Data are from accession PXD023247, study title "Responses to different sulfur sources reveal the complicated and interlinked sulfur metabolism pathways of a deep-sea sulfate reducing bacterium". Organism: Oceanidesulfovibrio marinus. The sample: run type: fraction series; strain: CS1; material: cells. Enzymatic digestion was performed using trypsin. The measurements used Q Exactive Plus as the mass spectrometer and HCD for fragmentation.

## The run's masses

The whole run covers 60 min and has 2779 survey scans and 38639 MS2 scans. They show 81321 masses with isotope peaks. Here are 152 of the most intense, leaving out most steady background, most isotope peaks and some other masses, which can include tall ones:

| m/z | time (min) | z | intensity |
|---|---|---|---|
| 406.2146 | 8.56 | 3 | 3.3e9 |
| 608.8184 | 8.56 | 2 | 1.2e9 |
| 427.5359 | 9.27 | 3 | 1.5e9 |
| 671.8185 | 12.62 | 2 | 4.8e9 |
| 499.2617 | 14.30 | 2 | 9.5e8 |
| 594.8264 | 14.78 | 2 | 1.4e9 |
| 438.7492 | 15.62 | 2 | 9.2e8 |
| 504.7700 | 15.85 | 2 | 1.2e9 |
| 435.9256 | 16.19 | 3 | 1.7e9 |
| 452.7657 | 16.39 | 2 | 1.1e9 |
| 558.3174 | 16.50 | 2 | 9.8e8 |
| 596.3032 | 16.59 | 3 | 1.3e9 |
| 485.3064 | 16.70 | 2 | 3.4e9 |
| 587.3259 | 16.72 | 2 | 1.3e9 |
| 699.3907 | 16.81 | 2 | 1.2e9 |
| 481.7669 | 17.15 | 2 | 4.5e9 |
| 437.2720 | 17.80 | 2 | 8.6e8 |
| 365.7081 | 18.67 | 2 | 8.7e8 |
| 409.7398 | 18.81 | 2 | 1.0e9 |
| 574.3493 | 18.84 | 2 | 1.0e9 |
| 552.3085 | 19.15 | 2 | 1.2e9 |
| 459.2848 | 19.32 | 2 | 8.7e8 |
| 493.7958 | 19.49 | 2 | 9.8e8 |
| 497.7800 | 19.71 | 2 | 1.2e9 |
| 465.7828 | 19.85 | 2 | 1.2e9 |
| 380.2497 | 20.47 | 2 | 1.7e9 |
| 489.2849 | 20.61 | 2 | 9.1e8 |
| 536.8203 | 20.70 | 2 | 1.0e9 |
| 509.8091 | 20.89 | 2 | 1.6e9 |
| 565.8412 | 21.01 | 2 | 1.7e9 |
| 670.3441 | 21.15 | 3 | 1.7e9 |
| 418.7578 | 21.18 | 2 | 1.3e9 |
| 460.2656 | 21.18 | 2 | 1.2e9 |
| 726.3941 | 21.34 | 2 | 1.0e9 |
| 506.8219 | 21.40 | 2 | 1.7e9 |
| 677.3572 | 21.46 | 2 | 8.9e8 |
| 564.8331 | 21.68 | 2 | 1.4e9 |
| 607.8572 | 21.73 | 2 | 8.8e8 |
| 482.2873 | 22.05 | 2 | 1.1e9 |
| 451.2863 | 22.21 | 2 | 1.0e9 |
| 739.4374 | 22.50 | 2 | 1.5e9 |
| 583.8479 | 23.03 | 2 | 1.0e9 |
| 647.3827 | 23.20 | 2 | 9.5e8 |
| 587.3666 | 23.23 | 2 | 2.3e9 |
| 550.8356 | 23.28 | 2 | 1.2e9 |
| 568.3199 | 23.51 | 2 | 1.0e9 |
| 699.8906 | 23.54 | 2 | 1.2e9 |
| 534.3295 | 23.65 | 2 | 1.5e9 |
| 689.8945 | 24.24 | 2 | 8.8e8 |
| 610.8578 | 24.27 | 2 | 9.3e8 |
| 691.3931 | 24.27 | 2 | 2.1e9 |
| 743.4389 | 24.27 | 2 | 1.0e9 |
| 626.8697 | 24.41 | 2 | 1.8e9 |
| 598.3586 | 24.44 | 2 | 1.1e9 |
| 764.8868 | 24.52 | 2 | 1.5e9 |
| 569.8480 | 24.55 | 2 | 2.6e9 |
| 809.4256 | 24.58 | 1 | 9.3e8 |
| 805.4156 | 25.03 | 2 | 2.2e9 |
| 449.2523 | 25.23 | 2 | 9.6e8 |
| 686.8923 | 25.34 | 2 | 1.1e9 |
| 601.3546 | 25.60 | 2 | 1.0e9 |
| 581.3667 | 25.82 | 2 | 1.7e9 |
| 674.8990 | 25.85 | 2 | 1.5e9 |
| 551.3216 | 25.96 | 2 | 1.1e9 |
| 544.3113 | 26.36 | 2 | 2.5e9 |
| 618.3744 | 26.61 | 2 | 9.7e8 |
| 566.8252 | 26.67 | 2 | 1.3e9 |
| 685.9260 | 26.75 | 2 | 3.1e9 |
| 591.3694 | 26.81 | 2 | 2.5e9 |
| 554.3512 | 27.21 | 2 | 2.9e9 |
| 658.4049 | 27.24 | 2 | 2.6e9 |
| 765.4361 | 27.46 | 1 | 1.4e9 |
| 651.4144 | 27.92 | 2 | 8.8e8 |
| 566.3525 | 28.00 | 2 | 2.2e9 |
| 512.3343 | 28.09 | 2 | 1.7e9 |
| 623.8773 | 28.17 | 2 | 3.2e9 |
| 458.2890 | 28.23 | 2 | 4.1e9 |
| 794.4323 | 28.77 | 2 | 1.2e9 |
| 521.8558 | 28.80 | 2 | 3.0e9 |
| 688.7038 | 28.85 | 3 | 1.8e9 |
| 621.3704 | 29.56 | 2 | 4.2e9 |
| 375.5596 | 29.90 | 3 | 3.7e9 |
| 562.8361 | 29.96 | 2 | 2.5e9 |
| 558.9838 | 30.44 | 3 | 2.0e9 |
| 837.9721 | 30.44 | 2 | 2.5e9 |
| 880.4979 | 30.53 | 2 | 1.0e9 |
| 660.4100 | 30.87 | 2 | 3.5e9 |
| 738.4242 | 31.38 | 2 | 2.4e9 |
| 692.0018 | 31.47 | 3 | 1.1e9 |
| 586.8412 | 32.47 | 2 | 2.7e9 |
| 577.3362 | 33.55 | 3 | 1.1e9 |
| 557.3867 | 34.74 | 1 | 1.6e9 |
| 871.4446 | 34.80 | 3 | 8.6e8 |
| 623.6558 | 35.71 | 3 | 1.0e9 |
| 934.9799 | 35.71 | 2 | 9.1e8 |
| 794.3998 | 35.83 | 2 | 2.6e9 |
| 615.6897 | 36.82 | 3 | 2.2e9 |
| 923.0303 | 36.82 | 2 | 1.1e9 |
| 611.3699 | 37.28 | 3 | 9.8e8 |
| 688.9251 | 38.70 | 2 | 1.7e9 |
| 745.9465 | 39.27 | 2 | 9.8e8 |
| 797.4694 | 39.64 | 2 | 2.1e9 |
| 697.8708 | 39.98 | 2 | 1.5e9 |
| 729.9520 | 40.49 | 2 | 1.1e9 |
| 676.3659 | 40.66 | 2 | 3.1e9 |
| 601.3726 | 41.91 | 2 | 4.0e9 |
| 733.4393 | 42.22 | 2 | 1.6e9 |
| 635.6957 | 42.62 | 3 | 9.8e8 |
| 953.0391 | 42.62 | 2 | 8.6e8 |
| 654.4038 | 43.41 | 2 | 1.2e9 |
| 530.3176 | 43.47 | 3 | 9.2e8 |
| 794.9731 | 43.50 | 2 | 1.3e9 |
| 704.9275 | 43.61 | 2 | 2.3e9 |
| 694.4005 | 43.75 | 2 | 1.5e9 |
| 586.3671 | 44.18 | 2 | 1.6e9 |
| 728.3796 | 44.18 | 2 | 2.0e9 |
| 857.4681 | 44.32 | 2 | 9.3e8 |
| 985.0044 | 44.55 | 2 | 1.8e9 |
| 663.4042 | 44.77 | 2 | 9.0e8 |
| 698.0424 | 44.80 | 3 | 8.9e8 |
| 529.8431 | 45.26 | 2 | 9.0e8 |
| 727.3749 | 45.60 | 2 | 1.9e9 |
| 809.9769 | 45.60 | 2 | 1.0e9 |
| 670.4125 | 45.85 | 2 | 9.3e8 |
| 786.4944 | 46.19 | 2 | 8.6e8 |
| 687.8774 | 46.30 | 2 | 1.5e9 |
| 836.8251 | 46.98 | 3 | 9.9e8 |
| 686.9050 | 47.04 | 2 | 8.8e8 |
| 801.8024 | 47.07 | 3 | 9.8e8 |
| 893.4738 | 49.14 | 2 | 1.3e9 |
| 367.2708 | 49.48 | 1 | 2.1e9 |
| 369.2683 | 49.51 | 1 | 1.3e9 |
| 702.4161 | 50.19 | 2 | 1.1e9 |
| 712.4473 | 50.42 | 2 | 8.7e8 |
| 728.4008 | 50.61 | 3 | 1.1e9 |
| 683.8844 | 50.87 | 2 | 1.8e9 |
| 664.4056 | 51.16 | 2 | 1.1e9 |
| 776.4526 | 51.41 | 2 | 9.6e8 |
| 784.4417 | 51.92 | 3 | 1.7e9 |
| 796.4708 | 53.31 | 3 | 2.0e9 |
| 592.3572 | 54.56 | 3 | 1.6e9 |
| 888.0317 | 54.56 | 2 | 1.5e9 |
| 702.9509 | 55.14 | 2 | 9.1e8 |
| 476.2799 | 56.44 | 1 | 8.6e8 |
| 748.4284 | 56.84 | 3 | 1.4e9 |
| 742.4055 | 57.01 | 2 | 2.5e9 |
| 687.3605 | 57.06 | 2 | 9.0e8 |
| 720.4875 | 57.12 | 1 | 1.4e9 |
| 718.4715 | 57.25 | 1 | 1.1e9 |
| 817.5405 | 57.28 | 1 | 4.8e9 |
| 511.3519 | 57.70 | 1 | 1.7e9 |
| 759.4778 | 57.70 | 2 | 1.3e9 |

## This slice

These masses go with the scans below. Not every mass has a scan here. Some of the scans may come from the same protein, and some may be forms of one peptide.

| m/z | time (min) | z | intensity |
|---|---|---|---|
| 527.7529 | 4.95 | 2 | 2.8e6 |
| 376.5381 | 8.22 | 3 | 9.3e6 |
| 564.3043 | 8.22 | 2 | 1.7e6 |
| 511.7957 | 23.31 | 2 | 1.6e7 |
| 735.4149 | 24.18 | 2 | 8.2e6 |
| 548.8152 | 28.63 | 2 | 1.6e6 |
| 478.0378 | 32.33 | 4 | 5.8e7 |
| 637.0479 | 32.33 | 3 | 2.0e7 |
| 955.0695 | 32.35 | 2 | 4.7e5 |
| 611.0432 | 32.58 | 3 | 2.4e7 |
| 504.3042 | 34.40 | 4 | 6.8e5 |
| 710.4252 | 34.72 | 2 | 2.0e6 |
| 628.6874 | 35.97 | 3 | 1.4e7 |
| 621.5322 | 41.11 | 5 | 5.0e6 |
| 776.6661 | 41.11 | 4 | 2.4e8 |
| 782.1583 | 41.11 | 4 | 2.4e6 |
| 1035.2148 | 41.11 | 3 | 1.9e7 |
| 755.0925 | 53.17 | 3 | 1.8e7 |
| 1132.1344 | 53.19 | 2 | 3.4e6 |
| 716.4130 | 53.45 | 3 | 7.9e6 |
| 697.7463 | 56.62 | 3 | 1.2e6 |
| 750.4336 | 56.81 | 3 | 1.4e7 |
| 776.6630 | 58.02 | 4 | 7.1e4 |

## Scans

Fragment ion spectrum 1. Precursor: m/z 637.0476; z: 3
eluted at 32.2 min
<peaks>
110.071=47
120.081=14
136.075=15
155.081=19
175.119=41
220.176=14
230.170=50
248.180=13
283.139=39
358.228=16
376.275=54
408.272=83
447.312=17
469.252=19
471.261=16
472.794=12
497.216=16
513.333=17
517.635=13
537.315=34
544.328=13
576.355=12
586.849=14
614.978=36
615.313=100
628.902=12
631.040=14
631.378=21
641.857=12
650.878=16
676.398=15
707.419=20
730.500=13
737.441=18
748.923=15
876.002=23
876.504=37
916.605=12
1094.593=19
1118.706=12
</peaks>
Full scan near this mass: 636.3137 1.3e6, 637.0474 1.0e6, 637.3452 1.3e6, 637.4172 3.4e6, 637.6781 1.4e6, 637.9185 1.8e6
Peak assignments: y1 (175.119); y7 (737.441); y10 (1094.593); b3++ (408.272); b4++ (472.794); b5++ (537.315); b6++ (586.849); b8++ (650.878); b9++ (707.419); p-H2O+++ (631.040); imm H (110.071); cleaved tag (230.170); p-H2O+++ iso1 (631.378)
Candidates, best first:
* [TMT6plex]-K[TMT6plex]LDEEVAGLHLAR [secure, 99%]
Source protein: Adenosylhomocysteinase (ahcY, A0A6P1ZNC1)

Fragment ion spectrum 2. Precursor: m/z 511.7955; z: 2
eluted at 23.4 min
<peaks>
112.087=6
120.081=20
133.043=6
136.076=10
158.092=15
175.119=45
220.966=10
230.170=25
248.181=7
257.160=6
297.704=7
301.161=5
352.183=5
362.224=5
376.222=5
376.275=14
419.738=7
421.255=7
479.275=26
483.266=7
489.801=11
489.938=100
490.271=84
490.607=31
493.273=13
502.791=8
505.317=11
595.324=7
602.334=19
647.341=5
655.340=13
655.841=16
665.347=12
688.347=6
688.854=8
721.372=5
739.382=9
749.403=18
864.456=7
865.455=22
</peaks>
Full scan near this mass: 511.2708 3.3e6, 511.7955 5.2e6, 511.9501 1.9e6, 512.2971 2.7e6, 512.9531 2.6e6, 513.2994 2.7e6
Peak assignments: y1 (175.119); y3 (421.255); b4 (602.334); b5 (749.403); y1-NH3 (158.092); y2-NH3 (257.160); p-H2O++ (502.791); imm R-NH3 (112.087); imm F (120.081); cleaved tag (230.170)
Candidates, best first:
* [TMT6plex]-SGVEFVR [probable, 90%]
Source protein: Hemerythrin-like domain-containing protein (E8L03_18430, A0ABX6NJE7)

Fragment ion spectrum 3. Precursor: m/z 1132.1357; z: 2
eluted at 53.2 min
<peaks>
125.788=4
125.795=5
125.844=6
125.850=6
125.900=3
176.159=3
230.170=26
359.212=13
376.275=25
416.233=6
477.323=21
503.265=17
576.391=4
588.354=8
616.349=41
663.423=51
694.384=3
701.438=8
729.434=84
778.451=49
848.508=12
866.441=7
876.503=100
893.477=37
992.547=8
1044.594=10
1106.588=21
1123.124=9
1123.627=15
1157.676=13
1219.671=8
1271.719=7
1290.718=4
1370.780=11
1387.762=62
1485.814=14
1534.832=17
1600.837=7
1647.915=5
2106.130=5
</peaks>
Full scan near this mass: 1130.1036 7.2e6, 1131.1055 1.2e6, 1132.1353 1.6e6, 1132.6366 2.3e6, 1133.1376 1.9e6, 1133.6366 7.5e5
Peak assignments: y1 (376.275); y2 (477.323); y3 (576.391); y4 (663.423); y5 (778.451); y6 (893.477); y7 (992.547); y8 (1106.588); y9 (1219.671); y10 (1290.718); y11 (1387.762); y11++ (694.384); y12 (1534.832); y13 (1647.915); b1 (359.212); b2 (416.233); b3 (503.265); b4 (616.349); b5 (729.434); b6 (876.503); b8 (1044.594); b9 (1157.676); b10 (1271.719); b11 (1370.780); b12 (1485.814); b13 (1600.837); a4 (588.354); a5 (701.438); a6 (848.508); p-H2O++ (1123.124); p-NH3++ (1123.627); cleaved tag (230.170)
Candidates, best first:
* [TMT6plex]-EGSLLFPAINVN[Deamidated]DSVTK[TMT6plex] [secure, 99%]
Source protein: Adenosylhomocysteinase (ahcY, A0A6P1ZNC1)

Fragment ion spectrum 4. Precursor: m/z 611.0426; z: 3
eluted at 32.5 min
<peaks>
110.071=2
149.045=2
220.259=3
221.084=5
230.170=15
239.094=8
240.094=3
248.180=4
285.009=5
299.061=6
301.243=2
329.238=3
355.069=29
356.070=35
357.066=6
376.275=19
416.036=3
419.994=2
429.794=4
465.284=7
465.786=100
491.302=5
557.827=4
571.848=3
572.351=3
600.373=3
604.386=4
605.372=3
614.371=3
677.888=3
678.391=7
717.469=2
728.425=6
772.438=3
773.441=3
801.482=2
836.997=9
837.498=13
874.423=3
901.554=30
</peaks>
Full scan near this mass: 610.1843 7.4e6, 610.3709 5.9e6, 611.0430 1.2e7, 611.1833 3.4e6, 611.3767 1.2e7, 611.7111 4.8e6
Peak assignments: y1 (376.275); y2 (491.302); y3 (604.386); y4 (717.469); y6 (901.554); b1 (329.238); b4++ (465.786); b6++ (557.827); b7++ (614.371); b9++ (728.425); a1 (301.243); p-NH3+++ (605.372); cleaved tag (230.170)
Candidates, best first:
* [TMT6plex]-VEK[TMT6plex]DPSLLDK[TMT6plex] [secure, 99%]
Source protein: Adenosylhomocysteinase (ahcY, A0A6P1ZNC1)

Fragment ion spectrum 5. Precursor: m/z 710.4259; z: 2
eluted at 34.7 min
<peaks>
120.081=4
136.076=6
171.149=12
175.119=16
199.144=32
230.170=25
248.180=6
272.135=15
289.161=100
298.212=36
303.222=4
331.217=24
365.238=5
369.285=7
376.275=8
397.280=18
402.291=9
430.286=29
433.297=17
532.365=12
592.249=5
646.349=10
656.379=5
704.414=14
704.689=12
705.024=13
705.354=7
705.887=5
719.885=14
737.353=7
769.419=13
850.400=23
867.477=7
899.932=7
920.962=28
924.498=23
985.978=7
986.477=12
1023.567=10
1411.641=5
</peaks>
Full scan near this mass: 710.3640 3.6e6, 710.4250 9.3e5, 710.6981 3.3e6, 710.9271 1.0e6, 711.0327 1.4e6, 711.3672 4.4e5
Peak assignments: y1 (376.275); y2 (433.297); y3 (532.365); y5 (704.414); y6 (867.477); y7 (924.498); y8 (1023.567); b2 (199.144); b3 (298.212); b4 (397.280); a2 (171.149); a4 (369.285); imm Y (136.076); cleaved tag (230.170)
Candidates, best first:
* VVVVVGYGDVGK[TMT6plex] [secure, 99%]
Source protein: Adenosylhomocysteinase (ahcY, A0A6P1ZNC1)

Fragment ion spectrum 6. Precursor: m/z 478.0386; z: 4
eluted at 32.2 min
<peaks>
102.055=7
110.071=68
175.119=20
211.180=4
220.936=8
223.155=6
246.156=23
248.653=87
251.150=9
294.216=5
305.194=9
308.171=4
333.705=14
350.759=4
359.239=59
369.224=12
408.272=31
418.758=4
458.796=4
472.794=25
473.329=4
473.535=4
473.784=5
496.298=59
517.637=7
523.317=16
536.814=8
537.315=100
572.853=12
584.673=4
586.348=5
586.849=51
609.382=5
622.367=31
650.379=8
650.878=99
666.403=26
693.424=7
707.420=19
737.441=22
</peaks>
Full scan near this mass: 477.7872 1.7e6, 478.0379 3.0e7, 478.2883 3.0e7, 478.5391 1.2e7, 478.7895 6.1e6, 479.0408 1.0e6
Same neutral mass as scan 1, at another charge and at about the same time. Shared peaks include scan 1's b3++, b4++, b5++, b6++, b8++, b9++, y1 and y7.
Peak assignments: y1 (175.119); y2 (246.156); y3 (359.239); y4 (496.298); y4++ (248.653); y5 (609.382); y5++ (305.194); y6 (666.403); y6++ (333.705); y7 (737.441); y7++ (369.224); y8++ (418.758); b1++ (294.216); b2++ (350.759); b3++ (408.272); b4++ (472.794); b5++ (537.315); b6++ (586.849); b7++ (622.367); b8++ (650.878); b9++ (707.420); b10+++ (517.637); p-H2O++++ (473.535); p-NH3++++ (473.784); internal LH-CO (223.155); internal LH (251.150); internal GLH (308.171); imm E (102.055); imm H (110.071)
Candidates, best first:
* [TMT6plex]-K[TMT6plex]LDEEVAGLHLAR [secure, 99%]
Source protein: Adenosylhomocysteinase (ahcY, A0A6P1ZNC1)

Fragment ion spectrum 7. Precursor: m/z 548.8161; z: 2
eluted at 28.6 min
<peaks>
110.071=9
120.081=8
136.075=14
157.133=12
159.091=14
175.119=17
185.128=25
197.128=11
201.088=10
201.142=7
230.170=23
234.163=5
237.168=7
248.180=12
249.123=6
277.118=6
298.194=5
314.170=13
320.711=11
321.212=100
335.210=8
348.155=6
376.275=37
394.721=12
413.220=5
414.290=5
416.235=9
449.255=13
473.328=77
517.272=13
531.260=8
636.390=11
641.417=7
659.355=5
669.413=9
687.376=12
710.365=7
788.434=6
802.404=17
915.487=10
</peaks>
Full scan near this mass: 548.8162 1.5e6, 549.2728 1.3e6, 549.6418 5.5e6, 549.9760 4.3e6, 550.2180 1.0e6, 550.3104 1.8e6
Peak assignments: y1 (376.275); y2 (473.328); y3 (636.390); b2 (185.128); b3 (314.170); a2 (157.133); internal AEF (348.155); imm F (120.081); imm Y (136.075); cleaved tag (230.170)
Candidates, best first:
* LAEFYPK[TMT6plex] [secure, 98%]
Source protein: Hemerythrin-like domain-containing protein (E8L03_18430, A0ABX6NJE7)

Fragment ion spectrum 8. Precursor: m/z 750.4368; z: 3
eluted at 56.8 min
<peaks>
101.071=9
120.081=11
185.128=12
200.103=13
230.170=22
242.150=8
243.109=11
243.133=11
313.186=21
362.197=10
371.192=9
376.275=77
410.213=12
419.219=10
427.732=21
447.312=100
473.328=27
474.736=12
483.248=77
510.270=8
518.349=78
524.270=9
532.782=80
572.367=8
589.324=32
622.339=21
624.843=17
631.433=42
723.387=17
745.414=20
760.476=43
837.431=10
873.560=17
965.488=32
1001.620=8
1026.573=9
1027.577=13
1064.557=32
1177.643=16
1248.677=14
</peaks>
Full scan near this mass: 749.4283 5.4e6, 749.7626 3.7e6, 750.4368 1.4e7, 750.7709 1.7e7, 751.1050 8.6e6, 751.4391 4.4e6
Peak assignments: y1 (376.275); y2 (447.312); y3 (518.349); y4 (631.433); y5 (760.476); y6 (873.560); y7 (1001.620); b4 (622.339); b5 (723.387); b6 (837.431); b7 (965.488); b8 (1064.557); b9 (1177.643); b10 (1248.677); internal LA (185.128); internal AQ (200.103); internal QL (242.150); internal NQ (243.109); internal LE (243.133); internal LAQ (313.186); internal QLE (371.192); imm Q (101.071); imm F (120.081); cleaved tag (230.170)
Candidates, best first:
* [TMT6plex]-SASFTNQVLAQLELAAK[TMT6plex] [secure, 99%]
Source protein: Adenosylhomocysteinase (ahcY, A0A6P1ZNC1)

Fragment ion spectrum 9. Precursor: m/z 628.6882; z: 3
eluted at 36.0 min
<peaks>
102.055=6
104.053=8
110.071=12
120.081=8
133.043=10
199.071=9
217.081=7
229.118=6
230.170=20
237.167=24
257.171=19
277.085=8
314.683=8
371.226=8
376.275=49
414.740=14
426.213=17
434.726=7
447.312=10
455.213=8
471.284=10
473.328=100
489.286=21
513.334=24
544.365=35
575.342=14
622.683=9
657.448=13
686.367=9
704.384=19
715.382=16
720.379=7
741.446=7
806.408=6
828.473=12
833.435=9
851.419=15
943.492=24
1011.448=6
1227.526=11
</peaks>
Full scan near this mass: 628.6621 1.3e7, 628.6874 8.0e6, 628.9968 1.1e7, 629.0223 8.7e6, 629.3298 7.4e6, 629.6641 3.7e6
Peak assignments: y1 (376.275); y2 (513.334); y2++ (257.171); y3++ (314.683); y4 (741.446); y4++ (371.226); y5++ (414.740); y6++ (471.284); b3 (489.286); b5 (715.382); b6 (828.473); b7 (943.492); p-H2O+++ (622.683); internal PELD (455.213); imm E (102.055); imm H (110.071); cleaved tag (230.170)
Candidates, best first:
* [TMT6plex]-STAPELDLSLDHK[TMT6plex] [secure, 99%]
Source protein: Adenosylhomocysteinase (ahcY, A0A6P1ZNC1)
Probable second peptide in the scan: [TMT6plex]-TMLEM[Oxidation]C[Carbamidomethyl]SEIAPK[TMT6plex], 3+, precursor 628.66. Ions: y2 (473.328); y3 (544.365); b3 (575.342); y4 (657.448); b4 (704.384); b5 (851.419); b6 (1011.448); b8 (1227.526)

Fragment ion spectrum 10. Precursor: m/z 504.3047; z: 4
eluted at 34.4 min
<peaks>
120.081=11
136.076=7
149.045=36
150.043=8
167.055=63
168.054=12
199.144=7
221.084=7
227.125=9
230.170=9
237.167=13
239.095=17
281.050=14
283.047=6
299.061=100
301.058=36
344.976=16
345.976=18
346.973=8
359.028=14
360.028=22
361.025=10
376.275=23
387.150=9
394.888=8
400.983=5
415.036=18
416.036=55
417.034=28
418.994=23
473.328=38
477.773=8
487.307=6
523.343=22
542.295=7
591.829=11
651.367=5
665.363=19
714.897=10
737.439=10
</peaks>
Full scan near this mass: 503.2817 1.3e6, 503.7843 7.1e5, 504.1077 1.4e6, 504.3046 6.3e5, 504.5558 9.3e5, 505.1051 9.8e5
Peak assignments: y1 (376.275); y2 (473.328); y2++ (237.167); b4++ (477.773); b5++ (542.295); b6++ (591.829); b6+++ (394.888); b7++ (665.363); b8++ (714.897); imm F (120.081); cleaved tag (230.170)
Candidates, best first:
* [TMT6plex]-DHK[TMT6plex]N[Deamidated]EVFVLPK[TMT6plex] [probable, 95%]
Source protein: Adenosylhomocysteinase (ahcY, A0A6P1ZNC1)

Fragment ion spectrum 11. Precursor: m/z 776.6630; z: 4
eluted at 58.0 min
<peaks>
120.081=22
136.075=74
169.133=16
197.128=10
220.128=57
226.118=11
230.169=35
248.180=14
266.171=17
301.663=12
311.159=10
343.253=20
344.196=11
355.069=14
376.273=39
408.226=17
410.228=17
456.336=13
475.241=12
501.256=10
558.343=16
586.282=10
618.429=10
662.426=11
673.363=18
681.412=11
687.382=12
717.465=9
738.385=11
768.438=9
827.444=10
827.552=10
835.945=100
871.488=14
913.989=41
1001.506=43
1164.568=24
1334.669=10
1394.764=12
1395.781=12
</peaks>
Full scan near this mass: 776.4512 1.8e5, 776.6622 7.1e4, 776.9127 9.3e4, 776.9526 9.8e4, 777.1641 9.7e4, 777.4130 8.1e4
Peak assignments: y3 (475.241); y9++ (673.363); y12++ (835.945); y14++ (913.989); b1 (343.253); b3 (558.343); b4 (687.382); b7 (1001.506); b8 (1164.568); b10 (1334.669); internal VP-CO (169.133); internal VP (197.128); imm F (120.081); imm Y (136.075); cleaved tag (230.169)
Candidates, best first:
* [TMT6plex]-LSQEQADYIGVPVEGPFK[TMT6plex]PDHYR [probable, 90%]
Source protein: Adenosylhomocysteinase (ahcY, A0A6P1ZNC1)

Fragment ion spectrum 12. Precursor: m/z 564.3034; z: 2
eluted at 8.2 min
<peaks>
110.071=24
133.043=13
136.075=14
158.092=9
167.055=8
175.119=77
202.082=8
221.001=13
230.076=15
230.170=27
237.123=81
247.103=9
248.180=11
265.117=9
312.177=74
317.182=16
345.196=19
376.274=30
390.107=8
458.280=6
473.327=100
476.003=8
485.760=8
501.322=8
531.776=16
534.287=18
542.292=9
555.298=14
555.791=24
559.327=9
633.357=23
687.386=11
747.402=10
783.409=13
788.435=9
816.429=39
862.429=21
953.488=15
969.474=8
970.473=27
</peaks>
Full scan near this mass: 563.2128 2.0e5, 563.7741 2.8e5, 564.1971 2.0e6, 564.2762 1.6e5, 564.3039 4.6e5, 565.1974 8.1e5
Peak assignments: y1 (175.119); y2 (312.177); y6 (783.409); b1 (345.196); b2 (458.280); b3 (559.327); b4 (687.386); b5 (816.429); b6 (953.488); y1-NH3 (158.092); a5 (788.435); p-H2O++ (555.298); p-NH3++ (555.791); imm H (110.071); cleaved tag (230.170)
Candidates, best first:
* [TMT6plex]-DLTQEHR [secure, 99%]
Source protein: Hemerythrin-like domain-containing protein (E8L03_18430, A0ABX6NJE7)

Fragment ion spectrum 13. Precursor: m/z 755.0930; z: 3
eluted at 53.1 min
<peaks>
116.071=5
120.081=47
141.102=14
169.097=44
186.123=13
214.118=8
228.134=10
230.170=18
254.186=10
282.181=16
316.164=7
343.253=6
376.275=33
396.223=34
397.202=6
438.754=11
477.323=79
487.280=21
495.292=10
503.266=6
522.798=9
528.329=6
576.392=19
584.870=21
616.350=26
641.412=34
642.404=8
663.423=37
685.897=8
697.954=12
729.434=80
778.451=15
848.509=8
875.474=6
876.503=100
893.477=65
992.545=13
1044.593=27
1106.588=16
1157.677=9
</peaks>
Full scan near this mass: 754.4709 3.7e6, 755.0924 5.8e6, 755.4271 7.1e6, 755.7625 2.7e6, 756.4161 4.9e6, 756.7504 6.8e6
Same neutral mass as scan 3, at another charge and at about the same time. Shared peaks include that scan's y1, y2, y3, y4, y5, y6, y7 and y8.
Peak assignments: y1 (376.275); y2 (477.323); y3 (576.392); y4 (663.423); y5 (778.451); y6 (893.477); y7 (992.545); y8 (1106.588); b3 (503.266); b4 (616.350); b5 (729.434); b6 (876.503); b8 (1044.593); b9 (1157.677); y6-H2O (875.474); a6 (848.509); internal PA-CO (141.102); internal PA (169.097); internal NV-CO (186.123); internal NV (214.118); internal IN (228.134); internal PAI (282.181); internal FPA (316.164); internal PAIN (396.223); internal PAINV (495.292); imm F (120.081); cleaved tag (230.170)
Candidates, best first:
* [TMT6plex]-EGSLLFPAINVN[Deamidated]DSVTK[TMT6plex] [secure, 99%]
Source protein: Adenosylhomocysteinase (ahcY, A0A6P1ZNC1)

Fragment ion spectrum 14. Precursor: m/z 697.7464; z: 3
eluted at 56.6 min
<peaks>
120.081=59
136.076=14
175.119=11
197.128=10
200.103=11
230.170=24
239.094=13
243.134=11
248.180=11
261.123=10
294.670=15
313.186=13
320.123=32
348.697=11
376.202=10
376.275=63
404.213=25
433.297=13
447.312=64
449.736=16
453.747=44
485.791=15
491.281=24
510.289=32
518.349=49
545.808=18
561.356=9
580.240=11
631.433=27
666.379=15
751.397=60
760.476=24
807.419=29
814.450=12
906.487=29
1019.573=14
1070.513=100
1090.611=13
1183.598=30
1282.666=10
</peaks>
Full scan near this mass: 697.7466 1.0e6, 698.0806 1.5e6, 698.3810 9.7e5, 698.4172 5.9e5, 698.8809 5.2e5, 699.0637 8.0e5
Compared with scan 8, the neutral mass is about 158.07 Da lighter. Recurring here: that scan's y1, y2, y3, y4 and y5. Moved by the same mass: that scan's b7 to 807.419 (b5 here), b8 to 906.487 (b6 here), b9 to 1019.573 (b7 here), b10 to 1090.611 (b8 here).
Peak assignments: y1 (376.275); y2 (447.312); y3 (518.349); y4 (631.433); y5 (760.476); b5 (807.419); b6 (906.487); b7 (1019.573); b8 (1090.611); internal LAQ (313.186); imm F (120.081); cleaved tag (230.170)
Candidates, best first:
* [TMT6plex]-SFTNQVLAQLELAAK[TMT6plex] [secure, 99%]
Source protein: Adenosylhomocysteinase (ahcY, A0A6P1ZNC1)

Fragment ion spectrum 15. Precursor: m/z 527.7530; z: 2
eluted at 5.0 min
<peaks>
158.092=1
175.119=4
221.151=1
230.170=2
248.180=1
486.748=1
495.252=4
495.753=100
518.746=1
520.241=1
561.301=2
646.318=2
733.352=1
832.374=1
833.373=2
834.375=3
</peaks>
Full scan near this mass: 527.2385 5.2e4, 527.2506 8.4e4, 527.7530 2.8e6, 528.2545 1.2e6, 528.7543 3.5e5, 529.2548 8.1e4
Peak assignments: y1 (175.119); b4 (646.318); b5 (733.352); y1-NH3 (158.092); p-CH4SO++ (495.753); p-H2O++ (518.746); cleaved tag (230.170)
Candidates, best first:
* [TMT6plex]-GC[Carbamidomethyl]AQSM[Oxidation]R [probable, 85%]
Source protein: Adenosylhomocysteinase (ahcY, A0A6P1ZNC1)

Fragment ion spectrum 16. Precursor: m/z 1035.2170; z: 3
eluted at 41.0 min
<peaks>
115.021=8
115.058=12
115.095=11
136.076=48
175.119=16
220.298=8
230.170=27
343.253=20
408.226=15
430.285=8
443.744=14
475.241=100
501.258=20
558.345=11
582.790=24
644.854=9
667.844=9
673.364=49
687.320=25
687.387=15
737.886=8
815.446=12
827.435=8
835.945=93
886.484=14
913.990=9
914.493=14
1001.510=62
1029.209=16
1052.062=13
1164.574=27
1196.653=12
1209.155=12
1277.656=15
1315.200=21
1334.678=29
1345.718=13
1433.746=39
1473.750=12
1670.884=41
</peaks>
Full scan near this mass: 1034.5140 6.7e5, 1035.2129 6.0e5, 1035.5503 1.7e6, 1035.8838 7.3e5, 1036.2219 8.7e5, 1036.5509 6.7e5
Same neutral mass as scan 11, at another charge, but 17 min earlier. Shared peaks include scan 11's b4, b7, b8, b10, y3, y9++, y12++ and y14++.
Peak assignments: y1 (175.119); y3 (475.241); y5 (687.320); y8++ (644.854); y9 (1345.718); y9++ (673.364); y10++ (737.886); y12 (1670.884); y12++ (835.945); y14++ (913.990); y16++ (1052.062); b1 (343.253); b2 (430.285); b3 (558.345); b4 (687.387); b5 (815.446); b6 (886.484); b7 (1001.510); b8 (1164.574); b9 (1277.656); b10 (1334.678); b11 (1433.746); b18++ (1209.155); b20++ (1315.200); y12-NH3++ (827.435); p-H2O+++ (1029.209); imm Y (136.076); cleaved tag (230.170); y14++ iso1 (914.493)
Candidates, best first:
* [TMT6plex]-LSQEQADYIGVPVEGPFK[TMT6plex]PDHYR [secure, 99%]
Source protein: Adenosylhomocysteinase (ahcY, A0A6P1ZNC1)

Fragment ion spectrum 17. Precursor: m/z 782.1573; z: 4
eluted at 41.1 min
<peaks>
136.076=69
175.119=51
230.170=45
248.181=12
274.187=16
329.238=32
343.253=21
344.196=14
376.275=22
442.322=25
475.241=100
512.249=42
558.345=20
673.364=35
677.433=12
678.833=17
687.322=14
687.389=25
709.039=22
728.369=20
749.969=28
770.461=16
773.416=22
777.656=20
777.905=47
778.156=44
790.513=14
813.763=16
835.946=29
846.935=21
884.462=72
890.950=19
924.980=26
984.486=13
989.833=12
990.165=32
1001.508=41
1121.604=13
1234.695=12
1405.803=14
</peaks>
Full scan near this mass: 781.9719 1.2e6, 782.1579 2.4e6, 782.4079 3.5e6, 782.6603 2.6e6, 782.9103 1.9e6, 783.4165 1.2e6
Peak assignments: no assignments
Candidates, best first: no peptide assigned

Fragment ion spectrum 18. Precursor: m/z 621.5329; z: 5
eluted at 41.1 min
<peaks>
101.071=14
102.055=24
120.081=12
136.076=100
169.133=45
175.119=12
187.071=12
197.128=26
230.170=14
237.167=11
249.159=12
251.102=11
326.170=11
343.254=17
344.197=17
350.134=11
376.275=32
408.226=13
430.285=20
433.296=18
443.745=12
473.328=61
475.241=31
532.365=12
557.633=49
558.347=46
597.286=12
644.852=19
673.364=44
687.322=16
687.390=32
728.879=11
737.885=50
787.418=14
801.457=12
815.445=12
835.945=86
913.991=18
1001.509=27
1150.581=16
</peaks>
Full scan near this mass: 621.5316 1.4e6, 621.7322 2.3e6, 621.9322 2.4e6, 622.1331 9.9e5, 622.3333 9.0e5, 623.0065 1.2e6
Same neutral mass as scan 16, at another charge and at about the same time. Shared peaks include that scan's y1, y3, y5, y8++, y9++, y10++, y12++ and y14++.
Peak assignments: y1 (175.119); y3 (475.241); y5 (687.322); y8++ (644.852); y9++ (673.364); y10++ (737.885); y11++ (787.418); y12++ (835.945); y12+++ (557.633); y14++ (913.991); b1 (343.254); b2 (430.285); b3 (558.347); b4 (687.390); b5 (815.445); b7 (1001.509); y10-H2O++ (728.879); internal VP-CO (169.133); internal AD (187.071); internal VP (197.128); internal PVE (326.170); internal ADY (350.134); imm Q (101.071); imm E (102.055); imm F (120.081); imm Y (136.076); cleaved tag (230.170)
Candidates, best first:
* [TMT6plex]-LSQEQADYIGVPVEGPFK[TMT6plex]PDHYR [secure, 99%]
Source protein: Adenosylhomocysteinase (ahcY, A0A6P1ZNC1)

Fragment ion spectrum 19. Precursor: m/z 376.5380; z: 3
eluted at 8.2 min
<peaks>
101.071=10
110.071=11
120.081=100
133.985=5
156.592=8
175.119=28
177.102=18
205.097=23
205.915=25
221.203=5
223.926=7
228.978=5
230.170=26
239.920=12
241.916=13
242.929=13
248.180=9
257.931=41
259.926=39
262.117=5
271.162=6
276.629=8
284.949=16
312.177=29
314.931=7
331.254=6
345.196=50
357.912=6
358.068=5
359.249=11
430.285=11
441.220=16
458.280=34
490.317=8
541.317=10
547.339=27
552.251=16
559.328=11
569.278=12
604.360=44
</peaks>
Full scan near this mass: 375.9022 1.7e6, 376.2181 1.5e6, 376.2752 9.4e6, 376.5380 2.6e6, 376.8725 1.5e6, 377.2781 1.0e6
Same neutral mass as scan 12, at another charge and at about the same time. Shared peaks include scan 12's b1, b2, b3, y1 and y2.
Peak assignments: y1 (175.119); y2 (312.177); y2++ (156.592); y3 (441.220); y4 (569.278); b1 (345.196); b2 (458.280); b3 (559.328); y4-NH3 (552.251); y4-NH3++ (276.629); b3-H2O (541.317); a2 (430.285); imm Q (101.071); imm H (110.071); cleaved tag (230.170)
Candidates, best first:
* [TMT6plex]-DLTQEHR [secure, 99%]
Source protein: Hemerythrin-like domain-containing protein (E8L03_18430, A0ABX6NJE7)

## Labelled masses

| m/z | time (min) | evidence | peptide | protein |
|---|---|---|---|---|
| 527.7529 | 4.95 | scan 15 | [TMT6plex]-GC[Carbamidomethyl]AQSM[Oxidation]R | ahcY |
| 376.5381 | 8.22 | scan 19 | [TMT6plex]-DLTQEHR | Hemerythrin-like domain-containing protein (A0ABX6NJE7) |
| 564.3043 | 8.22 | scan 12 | [TMT6plex]-DLTQEHR | Hemerythrin-like domain-containing protein (A0ABX6NJE7) |
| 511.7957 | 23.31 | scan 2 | [TMT6plex]-SGVEFVR | Hemerythrin-like domain-containing protein (A0ABX6NJE7) |
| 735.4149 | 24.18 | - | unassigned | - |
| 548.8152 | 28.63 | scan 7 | LAEFYPK[TMT6plex] | Hemerythrin-like domain-containing protein (A0ABX6NJE7) |
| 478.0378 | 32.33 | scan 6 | [TMT6plex]-K[TMT6plex]LDEEVAGLHLAR | ahcY |
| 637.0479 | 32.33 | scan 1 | [TMT6plex]-K[TMT6plex]LDEEVAGLHLAR | ahcY |
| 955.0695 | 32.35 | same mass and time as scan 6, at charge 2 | [TMT6plex]-K[TMT6plex]LDEEVAGLHLAR | ahcY |
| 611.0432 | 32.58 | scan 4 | [TMT6plex]-VEK[TMT6plex]DPSLLDK[TMT6plex] | ahcY |
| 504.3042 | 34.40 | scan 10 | [TMT6plex]-DHK[TMT6plex]N[Deamidated]EVFVLPK[TMT6plex] | ahcY |
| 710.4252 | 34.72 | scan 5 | VVVVVGYGDVGK[TMT6plex] | ahcY |
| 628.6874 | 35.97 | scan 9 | [TMT6plex]-STAPELDLSLDHK[TMT6plex] | ahcY |
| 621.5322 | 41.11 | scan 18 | [TMT6plex]-LSQEQADYIGVPVEGPFK[TMT6plex]PDHYR | ahcY |
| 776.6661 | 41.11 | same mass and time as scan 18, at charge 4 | [TMT6plex]-LSQEQADYIGVPVEGPFK[TMT6plex]PDHYR | ahcY |
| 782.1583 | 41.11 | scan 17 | unassigned | - |
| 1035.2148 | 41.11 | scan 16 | [TMT6plex]-LSQEQADYIGVPVEGPFK[TMT6plex]PDHYR | ahcY |
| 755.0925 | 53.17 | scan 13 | [TMT6plex]-EGSLLFPAINVN[Deamidated]DSVTK[TMT6plex] | ahcY |
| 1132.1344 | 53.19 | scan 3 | [TMT6plex]-EGSLLFPAINVN[Deamidated]DSVTK[TMT6plex] | ahcY |
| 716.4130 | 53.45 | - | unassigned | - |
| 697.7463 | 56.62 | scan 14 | [TMT6plex]-SFTNQVLAQLELAAK[TMT6plex] | ahcY |
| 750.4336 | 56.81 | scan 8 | [TMT6plex]-SASFTNQVLAQLELAAK[TMT6plex] | ahcY |
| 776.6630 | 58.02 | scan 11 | [TMT6plex]-LSQEQADYIGVPVEGPFK[TMT6plex]PDHYR | ahcY |

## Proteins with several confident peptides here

- Scans 1, 3, 4, 5, 6, 8, 9, 10, 11, 13, 14, 15, 16 and 18: 10 peptides of Adenosylhomocysteinase (ahcY, A0A6P1ZNC1). These scans cover residues 4-16, 155-164, 216-232, 261-279, 406-446 and 454-476 of its 477 residues.
- Scans 2, 7, 12 and 19: 3 peptides of Hemerythrin-like domain-containing protein (E8L03_18430, A0ABX6NJE7). These scans cover residues 56-62, 85-91 and 134-140 of its 192 residues.